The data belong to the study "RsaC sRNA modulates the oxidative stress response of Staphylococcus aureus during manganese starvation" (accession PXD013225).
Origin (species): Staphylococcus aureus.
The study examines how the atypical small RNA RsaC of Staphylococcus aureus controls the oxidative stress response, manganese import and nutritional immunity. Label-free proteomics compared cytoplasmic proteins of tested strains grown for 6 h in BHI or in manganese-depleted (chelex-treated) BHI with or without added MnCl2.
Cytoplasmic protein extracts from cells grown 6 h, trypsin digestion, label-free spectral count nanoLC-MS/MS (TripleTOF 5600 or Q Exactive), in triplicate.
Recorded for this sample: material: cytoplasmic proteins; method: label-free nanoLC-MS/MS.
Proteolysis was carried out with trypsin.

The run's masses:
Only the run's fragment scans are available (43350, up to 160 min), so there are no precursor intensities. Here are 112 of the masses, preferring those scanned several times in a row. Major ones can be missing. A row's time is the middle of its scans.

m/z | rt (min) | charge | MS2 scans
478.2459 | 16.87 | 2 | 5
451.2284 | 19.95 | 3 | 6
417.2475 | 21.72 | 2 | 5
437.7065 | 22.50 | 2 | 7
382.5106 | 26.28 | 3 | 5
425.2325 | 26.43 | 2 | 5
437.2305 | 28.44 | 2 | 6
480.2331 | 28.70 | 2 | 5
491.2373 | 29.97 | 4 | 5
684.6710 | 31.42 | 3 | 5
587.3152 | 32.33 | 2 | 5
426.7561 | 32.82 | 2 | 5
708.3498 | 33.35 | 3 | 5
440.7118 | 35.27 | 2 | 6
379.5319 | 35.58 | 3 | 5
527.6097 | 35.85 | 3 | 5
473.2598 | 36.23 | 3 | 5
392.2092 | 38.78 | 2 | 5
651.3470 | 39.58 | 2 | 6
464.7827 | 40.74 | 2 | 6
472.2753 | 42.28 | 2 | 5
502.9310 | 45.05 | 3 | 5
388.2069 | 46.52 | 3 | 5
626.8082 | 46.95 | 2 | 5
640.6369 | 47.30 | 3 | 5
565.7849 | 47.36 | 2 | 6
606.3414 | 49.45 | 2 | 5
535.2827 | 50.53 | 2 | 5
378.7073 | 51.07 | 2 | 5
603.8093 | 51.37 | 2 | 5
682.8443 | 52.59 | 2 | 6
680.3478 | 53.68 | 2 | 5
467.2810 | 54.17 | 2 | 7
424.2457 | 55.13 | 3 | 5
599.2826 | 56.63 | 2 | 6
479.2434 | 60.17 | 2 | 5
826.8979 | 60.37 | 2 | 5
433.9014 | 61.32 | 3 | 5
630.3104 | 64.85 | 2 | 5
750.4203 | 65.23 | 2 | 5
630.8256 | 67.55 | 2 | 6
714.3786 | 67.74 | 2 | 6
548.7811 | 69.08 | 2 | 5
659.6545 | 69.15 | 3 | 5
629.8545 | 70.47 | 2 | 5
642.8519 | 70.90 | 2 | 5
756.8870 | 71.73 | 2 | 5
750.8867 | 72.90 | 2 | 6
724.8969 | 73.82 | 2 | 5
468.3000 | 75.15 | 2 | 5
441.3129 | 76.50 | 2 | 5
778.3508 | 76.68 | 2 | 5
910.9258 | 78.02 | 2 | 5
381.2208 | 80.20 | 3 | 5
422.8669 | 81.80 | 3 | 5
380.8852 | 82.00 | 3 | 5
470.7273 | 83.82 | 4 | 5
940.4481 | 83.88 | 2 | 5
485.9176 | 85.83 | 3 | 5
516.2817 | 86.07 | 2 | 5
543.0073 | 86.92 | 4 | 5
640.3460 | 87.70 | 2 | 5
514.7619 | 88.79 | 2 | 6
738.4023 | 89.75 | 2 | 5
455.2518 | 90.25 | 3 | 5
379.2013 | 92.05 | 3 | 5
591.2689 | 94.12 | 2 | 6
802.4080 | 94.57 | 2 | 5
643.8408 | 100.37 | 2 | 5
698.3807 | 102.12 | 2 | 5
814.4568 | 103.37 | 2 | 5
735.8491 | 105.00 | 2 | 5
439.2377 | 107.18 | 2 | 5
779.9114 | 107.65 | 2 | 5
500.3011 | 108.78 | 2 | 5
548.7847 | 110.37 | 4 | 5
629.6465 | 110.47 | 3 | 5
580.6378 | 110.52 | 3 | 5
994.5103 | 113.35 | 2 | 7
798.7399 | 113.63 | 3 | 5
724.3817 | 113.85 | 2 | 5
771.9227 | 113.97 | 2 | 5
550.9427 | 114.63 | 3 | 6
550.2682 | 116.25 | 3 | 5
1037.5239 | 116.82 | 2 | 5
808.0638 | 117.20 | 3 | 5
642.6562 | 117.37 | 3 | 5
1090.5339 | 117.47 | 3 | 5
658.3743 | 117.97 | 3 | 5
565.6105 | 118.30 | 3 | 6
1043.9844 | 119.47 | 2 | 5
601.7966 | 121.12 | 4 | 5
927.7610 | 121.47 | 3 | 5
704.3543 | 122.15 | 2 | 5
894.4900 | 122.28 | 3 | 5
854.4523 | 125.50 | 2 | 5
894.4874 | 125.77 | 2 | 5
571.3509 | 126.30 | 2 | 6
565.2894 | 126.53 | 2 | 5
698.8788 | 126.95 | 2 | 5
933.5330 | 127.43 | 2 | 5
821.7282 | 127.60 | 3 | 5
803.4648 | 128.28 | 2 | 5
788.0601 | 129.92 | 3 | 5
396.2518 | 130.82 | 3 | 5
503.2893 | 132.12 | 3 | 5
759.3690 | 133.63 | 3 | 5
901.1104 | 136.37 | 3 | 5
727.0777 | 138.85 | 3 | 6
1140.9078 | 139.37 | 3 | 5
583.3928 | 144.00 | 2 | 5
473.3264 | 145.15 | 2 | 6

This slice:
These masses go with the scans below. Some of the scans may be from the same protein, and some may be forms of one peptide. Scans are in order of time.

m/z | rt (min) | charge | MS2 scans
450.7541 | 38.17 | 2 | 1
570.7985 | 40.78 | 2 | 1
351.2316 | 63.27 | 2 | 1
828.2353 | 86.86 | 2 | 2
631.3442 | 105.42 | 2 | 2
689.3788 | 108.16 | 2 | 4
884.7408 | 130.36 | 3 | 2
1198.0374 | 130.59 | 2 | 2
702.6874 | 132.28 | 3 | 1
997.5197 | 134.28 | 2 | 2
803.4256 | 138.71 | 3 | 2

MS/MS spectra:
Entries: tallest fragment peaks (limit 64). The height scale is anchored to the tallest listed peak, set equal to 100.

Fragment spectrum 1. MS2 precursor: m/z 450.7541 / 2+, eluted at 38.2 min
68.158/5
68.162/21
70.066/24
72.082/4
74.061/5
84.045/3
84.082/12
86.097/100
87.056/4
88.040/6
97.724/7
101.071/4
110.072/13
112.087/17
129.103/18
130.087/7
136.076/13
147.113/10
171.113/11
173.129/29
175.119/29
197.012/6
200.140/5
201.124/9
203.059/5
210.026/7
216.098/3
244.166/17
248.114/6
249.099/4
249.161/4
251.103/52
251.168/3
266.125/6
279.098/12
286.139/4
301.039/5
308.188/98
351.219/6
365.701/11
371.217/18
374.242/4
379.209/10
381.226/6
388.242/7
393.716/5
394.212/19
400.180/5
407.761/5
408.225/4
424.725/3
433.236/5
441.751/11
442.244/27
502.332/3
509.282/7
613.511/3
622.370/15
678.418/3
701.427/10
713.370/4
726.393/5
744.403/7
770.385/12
Marked peaks:
175.119 → y1
388.242 → y3
251.168 → y4++
308.188 → y5++
365.701 → y6++
394.212 → y7++
171.113 → b2
286.139 → b3
400.180 → b4
726.393 → b7
371.217 → y3-NH3
713.370 → y6-NH3
770.385 → y7-NH3
441.751 → precursor-H2O++
442.244 → precursor-NH3++
86.097 → imm(L/I)
87.056 → imm(N)
88.040 → imm(D)
112.087 → imm(R-NH3)
Peptide call: LGDNIGRR [99%]
Source protein: Protein RecA (recA, P68845)

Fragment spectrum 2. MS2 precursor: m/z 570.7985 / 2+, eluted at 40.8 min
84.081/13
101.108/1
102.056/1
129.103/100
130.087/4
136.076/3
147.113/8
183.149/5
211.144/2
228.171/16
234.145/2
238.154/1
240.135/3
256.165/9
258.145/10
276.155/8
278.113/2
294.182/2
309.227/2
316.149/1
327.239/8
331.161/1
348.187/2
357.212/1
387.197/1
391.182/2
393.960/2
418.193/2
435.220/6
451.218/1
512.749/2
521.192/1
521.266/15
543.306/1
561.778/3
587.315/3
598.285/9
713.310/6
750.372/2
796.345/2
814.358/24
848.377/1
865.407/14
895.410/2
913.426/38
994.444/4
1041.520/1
Marked peaks:
147.113 → y1
234.145 → y2
348.187 → y3
435.220 → y4
598.285 → y5
713.310 → y6
814.358 → y7
913.426 → y8
1041.520 → y9
521.266 → y9++
228.171 → b2
327.239 → b3
129.103 → y1-H2O
130.087 → y1-NH3
331.161 → y3-NH3
418.193 → y4-NH3
796.345 → y7-H2O
895.410 → y8-H2O
512.749 → y9-NH3++
211.144 → b2-NH3
309.227 → b3-H2O
316.149 → int VTD
84.081 → imm(K-NH3)
101.108 → imm(K)
136.076 → imm(Y)
Peptide call: VKVTDYSNSK [99%]
Source protein: Uncharacterized protein (yqhY, A0A0U1MNF6)

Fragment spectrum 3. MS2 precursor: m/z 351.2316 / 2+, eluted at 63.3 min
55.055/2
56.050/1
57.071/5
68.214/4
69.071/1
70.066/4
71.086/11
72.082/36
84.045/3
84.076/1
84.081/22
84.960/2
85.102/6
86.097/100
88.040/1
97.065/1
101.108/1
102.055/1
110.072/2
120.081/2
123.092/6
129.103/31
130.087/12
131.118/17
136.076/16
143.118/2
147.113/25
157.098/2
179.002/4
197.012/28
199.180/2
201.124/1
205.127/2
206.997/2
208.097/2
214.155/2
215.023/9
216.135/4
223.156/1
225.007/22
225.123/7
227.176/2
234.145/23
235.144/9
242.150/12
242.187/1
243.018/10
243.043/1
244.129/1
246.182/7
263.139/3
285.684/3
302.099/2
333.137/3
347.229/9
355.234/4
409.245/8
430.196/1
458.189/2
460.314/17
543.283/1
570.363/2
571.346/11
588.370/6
Marked peaks:
147.113 → y1
234.145 → y2
347.229 → y3
460.314 → y4
242.150 → b3
355.234 → b4
129.103 → y1-H2O
130.087 → y1-NH3
216.135 → y2-H2O
214.155 → a3
84.081 → imm(K-NH3)
86.097 → imm(L/I)
101.108 → imm(K)
Peptide call: ALGILSK [25%]
Source protein: Uncharacterized protein (SAP048A_011, D2J8U6), if the peptide is right

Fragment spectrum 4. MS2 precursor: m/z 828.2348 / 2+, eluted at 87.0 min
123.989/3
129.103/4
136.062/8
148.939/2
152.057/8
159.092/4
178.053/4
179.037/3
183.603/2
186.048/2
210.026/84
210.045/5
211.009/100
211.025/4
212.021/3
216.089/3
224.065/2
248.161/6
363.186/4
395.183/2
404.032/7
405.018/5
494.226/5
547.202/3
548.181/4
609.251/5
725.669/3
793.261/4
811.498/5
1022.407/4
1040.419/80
Marked peaks: -
Peptide call: unknown

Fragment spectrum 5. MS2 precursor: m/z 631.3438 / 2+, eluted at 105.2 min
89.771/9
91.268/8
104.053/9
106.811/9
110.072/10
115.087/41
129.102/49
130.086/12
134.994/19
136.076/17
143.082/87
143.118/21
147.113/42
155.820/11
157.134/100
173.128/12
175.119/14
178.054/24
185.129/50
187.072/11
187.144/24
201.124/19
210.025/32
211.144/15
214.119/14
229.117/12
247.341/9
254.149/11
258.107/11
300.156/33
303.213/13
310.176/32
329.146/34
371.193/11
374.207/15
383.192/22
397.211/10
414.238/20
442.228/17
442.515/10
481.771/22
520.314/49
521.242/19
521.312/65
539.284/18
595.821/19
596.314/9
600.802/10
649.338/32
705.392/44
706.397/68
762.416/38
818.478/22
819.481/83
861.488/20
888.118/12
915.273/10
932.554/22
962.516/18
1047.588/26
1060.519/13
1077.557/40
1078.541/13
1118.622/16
Marked peaks:
147.113 → y1
521.242 → y4
649.338 → y5
762.416 → y6
861.488 → y7
481.771 → y8++
1077.557 → y9
539.284 → y9++
595.821 → y10++
185.129 → b2
300.156 → b3
129.102 → y1-H2O
130.086 → y1-NH3
1060.519 → y9-NH3
383.192 → b4-H2O
157.134 → a2
104.053 → imm(M)
Peptide call: ALDTVIKNMEK [99%]
Source protein: Protein RecA (recA, P68845)
Probably mixed in: AAADLLGQPLYK, 2+, precursor 630.35. Ions: b2 143.082, b3 214.119, y2 310.176, b4 329.146, b5 442.228, y4 520.314, y6 705.392, y7 818.478

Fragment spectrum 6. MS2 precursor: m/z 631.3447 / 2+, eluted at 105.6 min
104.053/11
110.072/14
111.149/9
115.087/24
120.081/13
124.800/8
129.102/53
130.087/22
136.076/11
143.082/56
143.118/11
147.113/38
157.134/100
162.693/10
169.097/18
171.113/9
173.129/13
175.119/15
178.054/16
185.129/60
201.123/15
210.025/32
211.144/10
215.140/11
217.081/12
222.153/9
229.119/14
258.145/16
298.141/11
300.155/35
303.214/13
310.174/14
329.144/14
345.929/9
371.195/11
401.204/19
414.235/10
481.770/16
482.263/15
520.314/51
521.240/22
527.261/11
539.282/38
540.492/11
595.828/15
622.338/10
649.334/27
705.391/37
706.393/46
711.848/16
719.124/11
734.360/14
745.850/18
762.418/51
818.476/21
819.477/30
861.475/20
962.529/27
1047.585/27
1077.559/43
The same precursor as scan 5 and at about the same time. Recurring here: that scan's y4, y5, y6, y7, y8++, y9, y9++ and y10++.
Marked peaks:
147.113 → y1
521.240 → y4
649.334 → y5
762.418 → y6
861.475 → y7
962.529 → y8
481.770 → y8++
1077.559 → y9
539.282 → y9++
595.828 → y10++
185.129 → b2
300.155 → b3
401.204 → b4
129.102 → y1-H2O
130.087 → y1-NH3
258.145 → y2-H2O
482.263 → b5-H2O
157.134 → a2
622.338 → precursor-H2O++
173.129 → int TV-CO
201.123 → int TV
217.081 → int DT
229.119 → int LD
104.053 → imm(M)
Peptide call: ALDTVIKNMEK [99%]
Source protein: Protein RecA (recA, P68845)
Probably mixed in: AAADLLGQPLYK, 2+, precursor 630.35. Ions: b2 143.082, y2 310.174, b4 329.144, y4 520.314, y6 705.391, y7 818.476

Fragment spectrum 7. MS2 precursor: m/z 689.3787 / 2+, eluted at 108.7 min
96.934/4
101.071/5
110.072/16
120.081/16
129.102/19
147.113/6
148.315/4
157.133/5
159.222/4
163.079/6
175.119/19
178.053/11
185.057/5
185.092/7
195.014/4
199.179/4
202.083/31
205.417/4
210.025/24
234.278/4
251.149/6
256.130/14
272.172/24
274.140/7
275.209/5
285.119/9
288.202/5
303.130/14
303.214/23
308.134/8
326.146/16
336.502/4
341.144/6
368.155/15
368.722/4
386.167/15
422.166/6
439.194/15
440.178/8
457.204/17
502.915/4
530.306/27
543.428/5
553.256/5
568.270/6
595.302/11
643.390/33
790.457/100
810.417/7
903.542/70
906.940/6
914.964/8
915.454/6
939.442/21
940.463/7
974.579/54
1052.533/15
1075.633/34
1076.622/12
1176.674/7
Marked peaks:
175.119 → y1
288.202 → y2
530.306 → y4
643.390 → y5
790.457 → y6
903.542 → y7
974.579 → y8
1075.633 → y9
1176.674 → y10
202.083 → b2
303.130 → b3
185.057 → b2-NH3
285.119 → b3-H2O
386.167 → b4-H2O
457.204 → b5-H2O
256.130 → int TTA-H2O
274.140 → int TTA
101.071 → imm(Q)
120.081 → imm(F)
Peptide call: SNTTAIFINQIR [85%]; alternatively SNTTALFINQIR [15%]
Source protein: Protein RecA (recA, P68845)

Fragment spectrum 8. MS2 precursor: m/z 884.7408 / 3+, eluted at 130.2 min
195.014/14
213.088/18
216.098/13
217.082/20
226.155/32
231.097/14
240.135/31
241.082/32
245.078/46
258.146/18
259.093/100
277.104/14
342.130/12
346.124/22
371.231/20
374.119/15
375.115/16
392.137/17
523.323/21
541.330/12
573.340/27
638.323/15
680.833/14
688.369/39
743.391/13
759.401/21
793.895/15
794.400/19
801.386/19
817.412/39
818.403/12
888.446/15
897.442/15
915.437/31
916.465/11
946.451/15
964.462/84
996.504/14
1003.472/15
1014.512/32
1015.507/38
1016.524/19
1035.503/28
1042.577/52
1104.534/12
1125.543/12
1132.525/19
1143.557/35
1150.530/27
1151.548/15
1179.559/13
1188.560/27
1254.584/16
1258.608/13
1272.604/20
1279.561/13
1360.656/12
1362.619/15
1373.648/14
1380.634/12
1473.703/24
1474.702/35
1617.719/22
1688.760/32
Marked peaks:
277.104 → y2
392.137 → y3
964.462 → y8
1035.503 → y9
1150.530 → y10
1279.561 → y11
1380.634 → y12
258.146 → b2
371.231 → b3
541.330 → b5
743.391 → b7
915.437 → b9
1014.512 → b10
1143.557 → b11
1272.604 → b12
1373.648 → b13
1617.719 → b15
1688.760 → b16
1188.560 → b22++
259.093 → y2-H2O
374.119 → y3-H2O
946.451 → y8-H2O
1132.525 → y10-H2O
1362.619 → y12-H2O
240.135 → b2-H2O
523.323 → b5-H2O
897.442 → b9-H2O
996.504 → b10-H2O
1125.543 → b11-H2O
1254.584 → b12-H2O
1179.559 → b22-H2O++
213.088 → int ET-H2O
217.082 → int ED-CO
226.155 → int PK
231.097 → int ET
245.078 → int ED
346.124 → int TED
375.115 → int SDGD
573.340 → int PKSLF
688.369 → int PKSLFD
1015.507 → b10 iso1
Peptide call: EKLGISDGDVEETEDAPKSLFDEE [99%]
Source protein: Protein RecA (recA, P68845)

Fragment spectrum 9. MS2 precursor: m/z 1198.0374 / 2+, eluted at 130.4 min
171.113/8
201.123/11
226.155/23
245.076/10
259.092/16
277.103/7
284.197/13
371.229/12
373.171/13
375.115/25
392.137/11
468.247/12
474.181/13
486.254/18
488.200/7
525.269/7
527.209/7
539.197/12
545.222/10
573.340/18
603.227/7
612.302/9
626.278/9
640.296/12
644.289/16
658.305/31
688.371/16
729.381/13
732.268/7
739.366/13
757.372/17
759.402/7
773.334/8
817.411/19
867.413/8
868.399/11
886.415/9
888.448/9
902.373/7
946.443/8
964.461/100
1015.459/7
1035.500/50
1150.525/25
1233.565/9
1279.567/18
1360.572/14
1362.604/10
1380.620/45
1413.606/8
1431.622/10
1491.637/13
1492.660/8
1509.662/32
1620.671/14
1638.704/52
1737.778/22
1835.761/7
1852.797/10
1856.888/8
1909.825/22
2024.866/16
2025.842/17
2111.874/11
Against scan 8, this peptide measures about 257.14 Da lighter. Recurring here: scan 8's y2, y8, y9, y10, y11 and y12. Shifted by that mass: that scan's b5 to 284.197 (b3 here), b7 to 486.254 (b5 here), b9 to 658.305 (b7 here), b10 to 757.372 (b8 here), b11 to 886.415 (b9 here).
Marked peaks:
277.103 → y2
539.197 → y4
867.413 → y7
964.461 → y8
1035.500 → y9
1150.525 → y10
1279.567 → y11
640.296 → y11++
1380.620 → y12
1509.662 → y13
1638.704 → y14
1737.778 → y15
1852.797 → y16
1909.825 → y17
2024.866 → y18
2111.874 → y19
171.113 → b2
284.197 → b3
371.229 → b4
486.254 → b5
658.305 → b7
757.372 → b8
886.415 → b9
1015.459 → b10
1360.572 → b13
1431.622 → b14
1856.888 → b18
259.092 → y2-H2O
946.443 → y8-H2O
1362.604 → y12-H2O
1491.637 → y13-H2O
1835.761 → y16-NH3
468.247 → b5-H2O
525.269 → b6-H2O
739.366 → b8-H2O
868.399 → b9-H2O
1413.606 → b14-H2O
729.381 → a8
201.123 → int IS
226.155 → int PK
245.076 → int ED
373.171 → int GISD
375.115 → int SDGD
573.340 → int PKSLF
688.371 → int PKSLFD
Peptide call: LGISDGDVEETEDAPKSLFDEE [99%]
Source protein: Protein RecA (recA, P68845)

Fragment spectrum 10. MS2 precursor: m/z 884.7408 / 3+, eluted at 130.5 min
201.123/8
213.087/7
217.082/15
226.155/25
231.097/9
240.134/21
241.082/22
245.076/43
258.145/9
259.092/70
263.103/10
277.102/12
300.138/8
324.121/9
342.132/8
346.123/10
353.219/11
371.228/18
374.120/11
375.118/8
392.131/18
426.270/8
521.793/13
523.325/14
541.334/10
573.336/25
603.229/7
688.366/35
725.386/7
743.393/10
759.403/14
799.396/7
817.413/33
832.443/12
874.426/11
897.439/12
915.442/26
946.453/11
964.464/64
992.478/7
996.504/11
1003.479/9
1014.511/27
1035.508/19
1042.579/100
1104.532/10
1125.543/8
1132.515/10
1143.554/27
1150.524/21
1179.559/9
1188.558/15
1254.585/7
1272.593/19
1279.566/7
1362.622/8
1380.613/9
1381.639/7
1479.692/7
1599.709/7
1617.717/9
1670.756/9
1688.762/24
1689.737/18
The same precursor as scan 8 and at about the same time. Shared peaks include scan 8's b22++, y2, y3, y8, y9, y10, y11 and y12.
Marked peaks:
277.102 → y2
392.131 → y3
964.464 → y8
1035.508 → y9
1150.524 → y10
1279.566 → y11
1380.613 → y12
258.145 → b2
371.228 → b3
541.334 → b5
743.393 → b7
915.442 → b9
1014.511 → b10
1143.554 → b11
1272.593 → b12
1617.717 → b15
1688.762 → b16
1188.558 → b22++
259.092 → y2-H2O
374.120 → y3-H2O
946.453 → y8-H2O
1132.515 → y10-H2O
1362.622 → y12-H2O
240.134 → b2-H2O
353.219 → b3-H2O
523.325 → b5-H2O
725.386 → b7-H2O
897.439 → b9-H2O
996.504 → b10-H2O
1125.543 → b11-H2O
1254.585 → b12-H2O
1599.709 → b15-H2O
1670.756 → b16-H2O
1179.559 → b22-H2O++
201.123 → int IS
213.087 → int ET-H2O
217.082 → int ED-CO
226.155 → int PK
231.097 → int ET
245.076 → int ED
263.103 → int FD
346.123 → int TED
375.118 → int SDGD
426.270 → int PKSL
573.336 → int PKSLF
688.366 → int PKSLFD
Peptide call: EKLGISDGDVEETEDAPKSLFDEE [99%]
Source protein: Protein RecA (recA, P68845)

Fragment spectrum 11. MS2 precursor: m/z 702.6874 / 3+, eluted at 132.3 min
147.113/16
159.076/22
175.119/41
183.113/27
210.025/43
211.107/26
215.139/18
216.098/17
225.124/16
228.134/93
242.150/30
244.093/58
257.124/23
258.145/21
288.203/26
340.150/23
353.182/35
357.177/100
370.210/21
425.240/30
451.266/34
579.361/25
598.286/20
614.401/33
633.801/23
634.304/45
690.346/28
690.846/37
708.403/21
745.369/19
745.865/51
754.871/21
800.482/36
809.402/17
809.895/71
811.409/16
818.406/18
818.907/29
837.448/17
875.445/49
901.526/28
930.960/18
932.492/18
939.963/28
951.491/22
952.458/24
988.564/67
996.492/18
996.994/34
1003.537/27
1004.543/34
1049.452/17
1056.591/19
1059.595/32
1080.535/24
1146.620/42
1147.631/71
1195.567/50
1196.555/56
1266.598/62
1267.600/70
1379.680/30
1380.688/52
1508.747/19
Marked peaks: -
Peptide call: not identified
A peptide near this m/z would explain some peaks: INELQQLADENEEKYLR, 3+, precursor 702.35. Ions: y1 175.119, b2 228.134, y2 288.203, b3 357.177, y3 451.266, y4 579.361, y5 708.403, y6 837.448, y7 951.491, y8 1080.535, y9 1195.567, y10 1266.598, y11 1379.680

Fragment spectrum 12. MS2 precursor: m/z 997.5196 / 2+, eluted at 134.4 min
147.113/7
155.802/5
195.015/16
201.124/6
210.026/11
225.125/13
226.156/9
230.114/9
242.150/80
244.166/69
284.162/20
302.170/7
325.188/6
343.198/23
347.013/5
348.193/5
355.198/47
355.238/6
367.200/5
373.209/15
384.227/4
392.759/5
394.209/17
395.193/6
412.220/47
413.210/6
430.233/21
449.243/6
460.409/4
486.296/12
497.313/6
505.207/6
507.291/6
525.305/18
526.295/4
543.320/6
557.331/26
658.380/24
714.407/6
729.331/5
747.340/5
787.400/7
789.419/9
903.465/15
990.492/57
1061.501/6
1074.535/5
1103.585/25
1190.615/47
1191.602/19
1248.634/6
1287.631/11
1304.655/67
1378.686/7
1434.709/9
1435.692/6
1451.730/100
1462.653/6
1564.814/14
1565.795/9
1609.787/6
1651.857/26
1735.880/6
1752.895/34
Marked peaks:
147.113 → y1
244.166 → y2
373.209 → y3
486.296 → y4
557.331 → y5
658.380 → y6
789.419 → y7
903.465 → y8
990.492 → y9
1103.585 → y10
1190.615 → y11
1304.655 → y12
1451.730 → y13
1564.814 → y14
1651.857 → y15
1752.895 → y16
242.150 → b2
343.198 → b3
430.233 → b4
543.320 → b5
226.156 → y2-H2O
355.198 → y3-H2O
1287.631 → y12-NH3
1434.709 → y13-NH3
1735.880 → y16-NH3
225.125 → b2-NH3
325.188 → b3-H2O
412.220 → b4-H2O
413.210 → b4-NH3
525.305 → b5-H2O
526.295 → b5-NH3
787.400 → b7-NH3
201.124 → int SI
230.114 → int QT
284.162 → int TSI-H2O
302.170 → int TSI
348.193 → int SIF
449.243 → int TSIF
Peptide call: IQTSIFNSISNMTAIEPK [99%]
Source protein: Uncharacterized protein (yqhY, A0A0U1MNF6)

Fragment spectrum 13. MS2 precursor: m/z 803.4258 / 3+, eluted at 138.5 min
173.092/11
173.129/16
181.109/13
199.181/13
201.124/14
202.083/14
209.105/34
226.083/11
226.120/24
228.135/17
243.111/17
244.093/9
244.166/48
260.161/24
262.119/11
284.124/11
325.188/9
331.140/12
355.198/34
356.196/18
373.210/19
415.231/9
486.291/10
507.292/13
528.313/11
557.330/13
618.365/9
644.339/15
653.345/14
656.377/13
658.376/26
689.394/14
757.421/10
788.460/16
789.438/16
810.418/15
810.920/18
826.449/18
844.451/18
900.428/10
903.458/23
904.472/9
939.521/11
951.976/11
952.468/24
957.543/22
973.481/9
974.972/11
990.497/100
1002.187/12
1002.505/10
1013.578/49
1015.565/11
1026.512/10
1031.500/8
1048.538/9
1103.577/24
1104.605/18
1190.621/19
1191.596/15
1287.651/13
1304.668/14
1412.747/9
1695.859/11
Compared with scan 12, the neutral mass is about 414.23 Da heavier. The peaks in common include scan 12's y4, y5, y6, y8, y9, y10, y11 and y12. Shifted by that mass: scan 12's b2 to 656.377 (b6 here), b3 to 757.421 (b7 here), b4 to 844.451 (b8 here), b5 to 957.543 (b9 here).
Marked peaks:
244.166 → y2
373.210 → y3
486.291 → y4
557.330 → y5
658.376 → y6
903.458 → y8
990.497 → y9
1103.577 → y10
1190.621 → y11
1304.668 → y12
173.092 → b2
415.231 → b4
528.313 → b5
656.377 → b6
757.421 → b7
844.451 → b8
957.543 → b9
1104.605 → b10
653.345 → b12++
810.418 → b15++
355.198 → y3-H2O
973.481 → y9-NH3
826.449 → b8-H2O
939.521 → b9-H2O
1287.651 → b12-H2O
644.339 → b12-H2O++
173.129 → int SI-CO
201.124 → int SI
202.083 → int NS
262.119 → int FN
810.920 → b15++ iso1
Peptide call: TANKIQTSIFNSISNMTAIEPK [90%]
Source protein: Uncharacterized protein (yqhY, A0A0U1MNF6)

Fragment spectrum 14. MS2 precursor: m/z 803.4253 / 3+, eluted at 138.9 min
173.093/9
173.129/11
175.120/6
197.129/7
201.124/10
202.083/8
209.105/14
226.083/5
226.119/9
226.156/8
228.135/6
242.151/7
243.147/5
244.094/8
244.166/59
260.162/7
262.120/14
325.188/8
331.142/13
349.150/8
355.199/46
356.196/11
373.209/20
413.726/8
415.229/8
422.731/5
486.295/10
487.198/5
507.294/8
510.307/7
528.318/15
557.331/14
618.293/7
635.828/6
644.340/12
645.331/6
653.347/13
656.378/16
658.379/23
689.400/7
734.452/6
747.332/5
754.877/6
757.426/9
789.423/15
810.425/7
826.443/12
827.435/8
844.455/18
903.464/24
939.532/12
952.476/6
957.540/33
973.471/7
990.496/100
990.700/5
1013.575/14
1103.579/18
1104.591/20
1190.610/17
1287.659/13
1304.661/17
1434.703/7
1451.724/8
The same precursor as scan 13 and at about the same time. Recurring here: that scan's y4, y5, y6, y8, y9, y10, y11 and y12.
Marked peaks:
244.166 → y2
373.209 → y3
486.295 → y4
557.331 → y5
658.379 → y6
789.423 → y7
903.464 → y8
990.496 → y9
1103.579 → y10
1190.610 → y11
1304.661 → y12
1451.724 → y13
173.093 → b2
415.229 → b4
528.318 → b5
656.378 → b6
757.426 → b7
844.455 → b8
422.731 → b8++
957.540 → b9
653.347 → b12++
810.425 → b15++
226.156 → y2-H2O
355.199 → y3-H2O
973.471 → y9-NH3
1434.703 → y13-NH3
510.307 → b5-H2O
826.443 → b8-H2O
827.435 → b8-NH3
413.726 → b8-H2O++
939.532 → b9-H2O
644.340 → b12-H2O++
173.129 → int SI-CO
201.124 → int SI
202.083 → int NS
242.151 → int IQ
243.147 → int NK
262.120 → int FN
331.142 → int FNS-H2O
349.150 → int FNS
1104.591 → y10 iso1
Peptide call: TANKIQTSIFNSISNMTAIEPK [99%]
Source protein: Uncharacterized protein (yqhY, A0A0U1MNF6)

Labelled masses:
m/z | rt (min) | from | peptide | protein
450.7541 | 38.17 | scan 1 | LGDNIGRR | recA
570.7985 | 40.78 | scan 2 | VKVTDYSNSK | yqhY
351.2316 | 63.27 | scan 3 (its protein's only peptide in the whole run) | ALGILSK (only a guess) | Uncharacterized protein (D2J8U6), if the peptide is right (rests on one peptide)
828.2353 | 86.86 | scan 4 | unassigned | -
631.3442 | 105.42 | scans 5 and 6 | ALDTVIKNMEK | recA
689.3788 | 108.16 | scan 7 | SNTTAIFINQIR | recA
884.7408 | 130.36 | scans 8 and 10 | EKLGISDGDVEETEDAPKSLFDEE | recA
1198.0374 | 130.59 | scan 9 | LGISDGDVEETEDAPKSLFDEE | recA
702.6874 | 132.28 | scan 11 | unassigned | -
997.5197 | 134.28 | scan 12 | IQTSIFNSISNMTAIEPK | yqhY
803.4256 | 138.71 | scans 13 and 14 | TANKIQTSIFNSISNMTAIEPK | yqhY

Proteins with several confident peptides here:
- Scans 1, 5, 6, 7, 8, 9 and 10: 5 peptides of Protein RecA (recA, P68845). These scans cover residues 8-18, 28-35, 184-195 and 324-347 of its 347 residues.
- Scans 2, 12, 13 and 14: 3 peptides of Uncharacterized protein (yqhY, A0A0U1MNF6). These scans cover residues 9-18 and 93-114 of its 127 residues.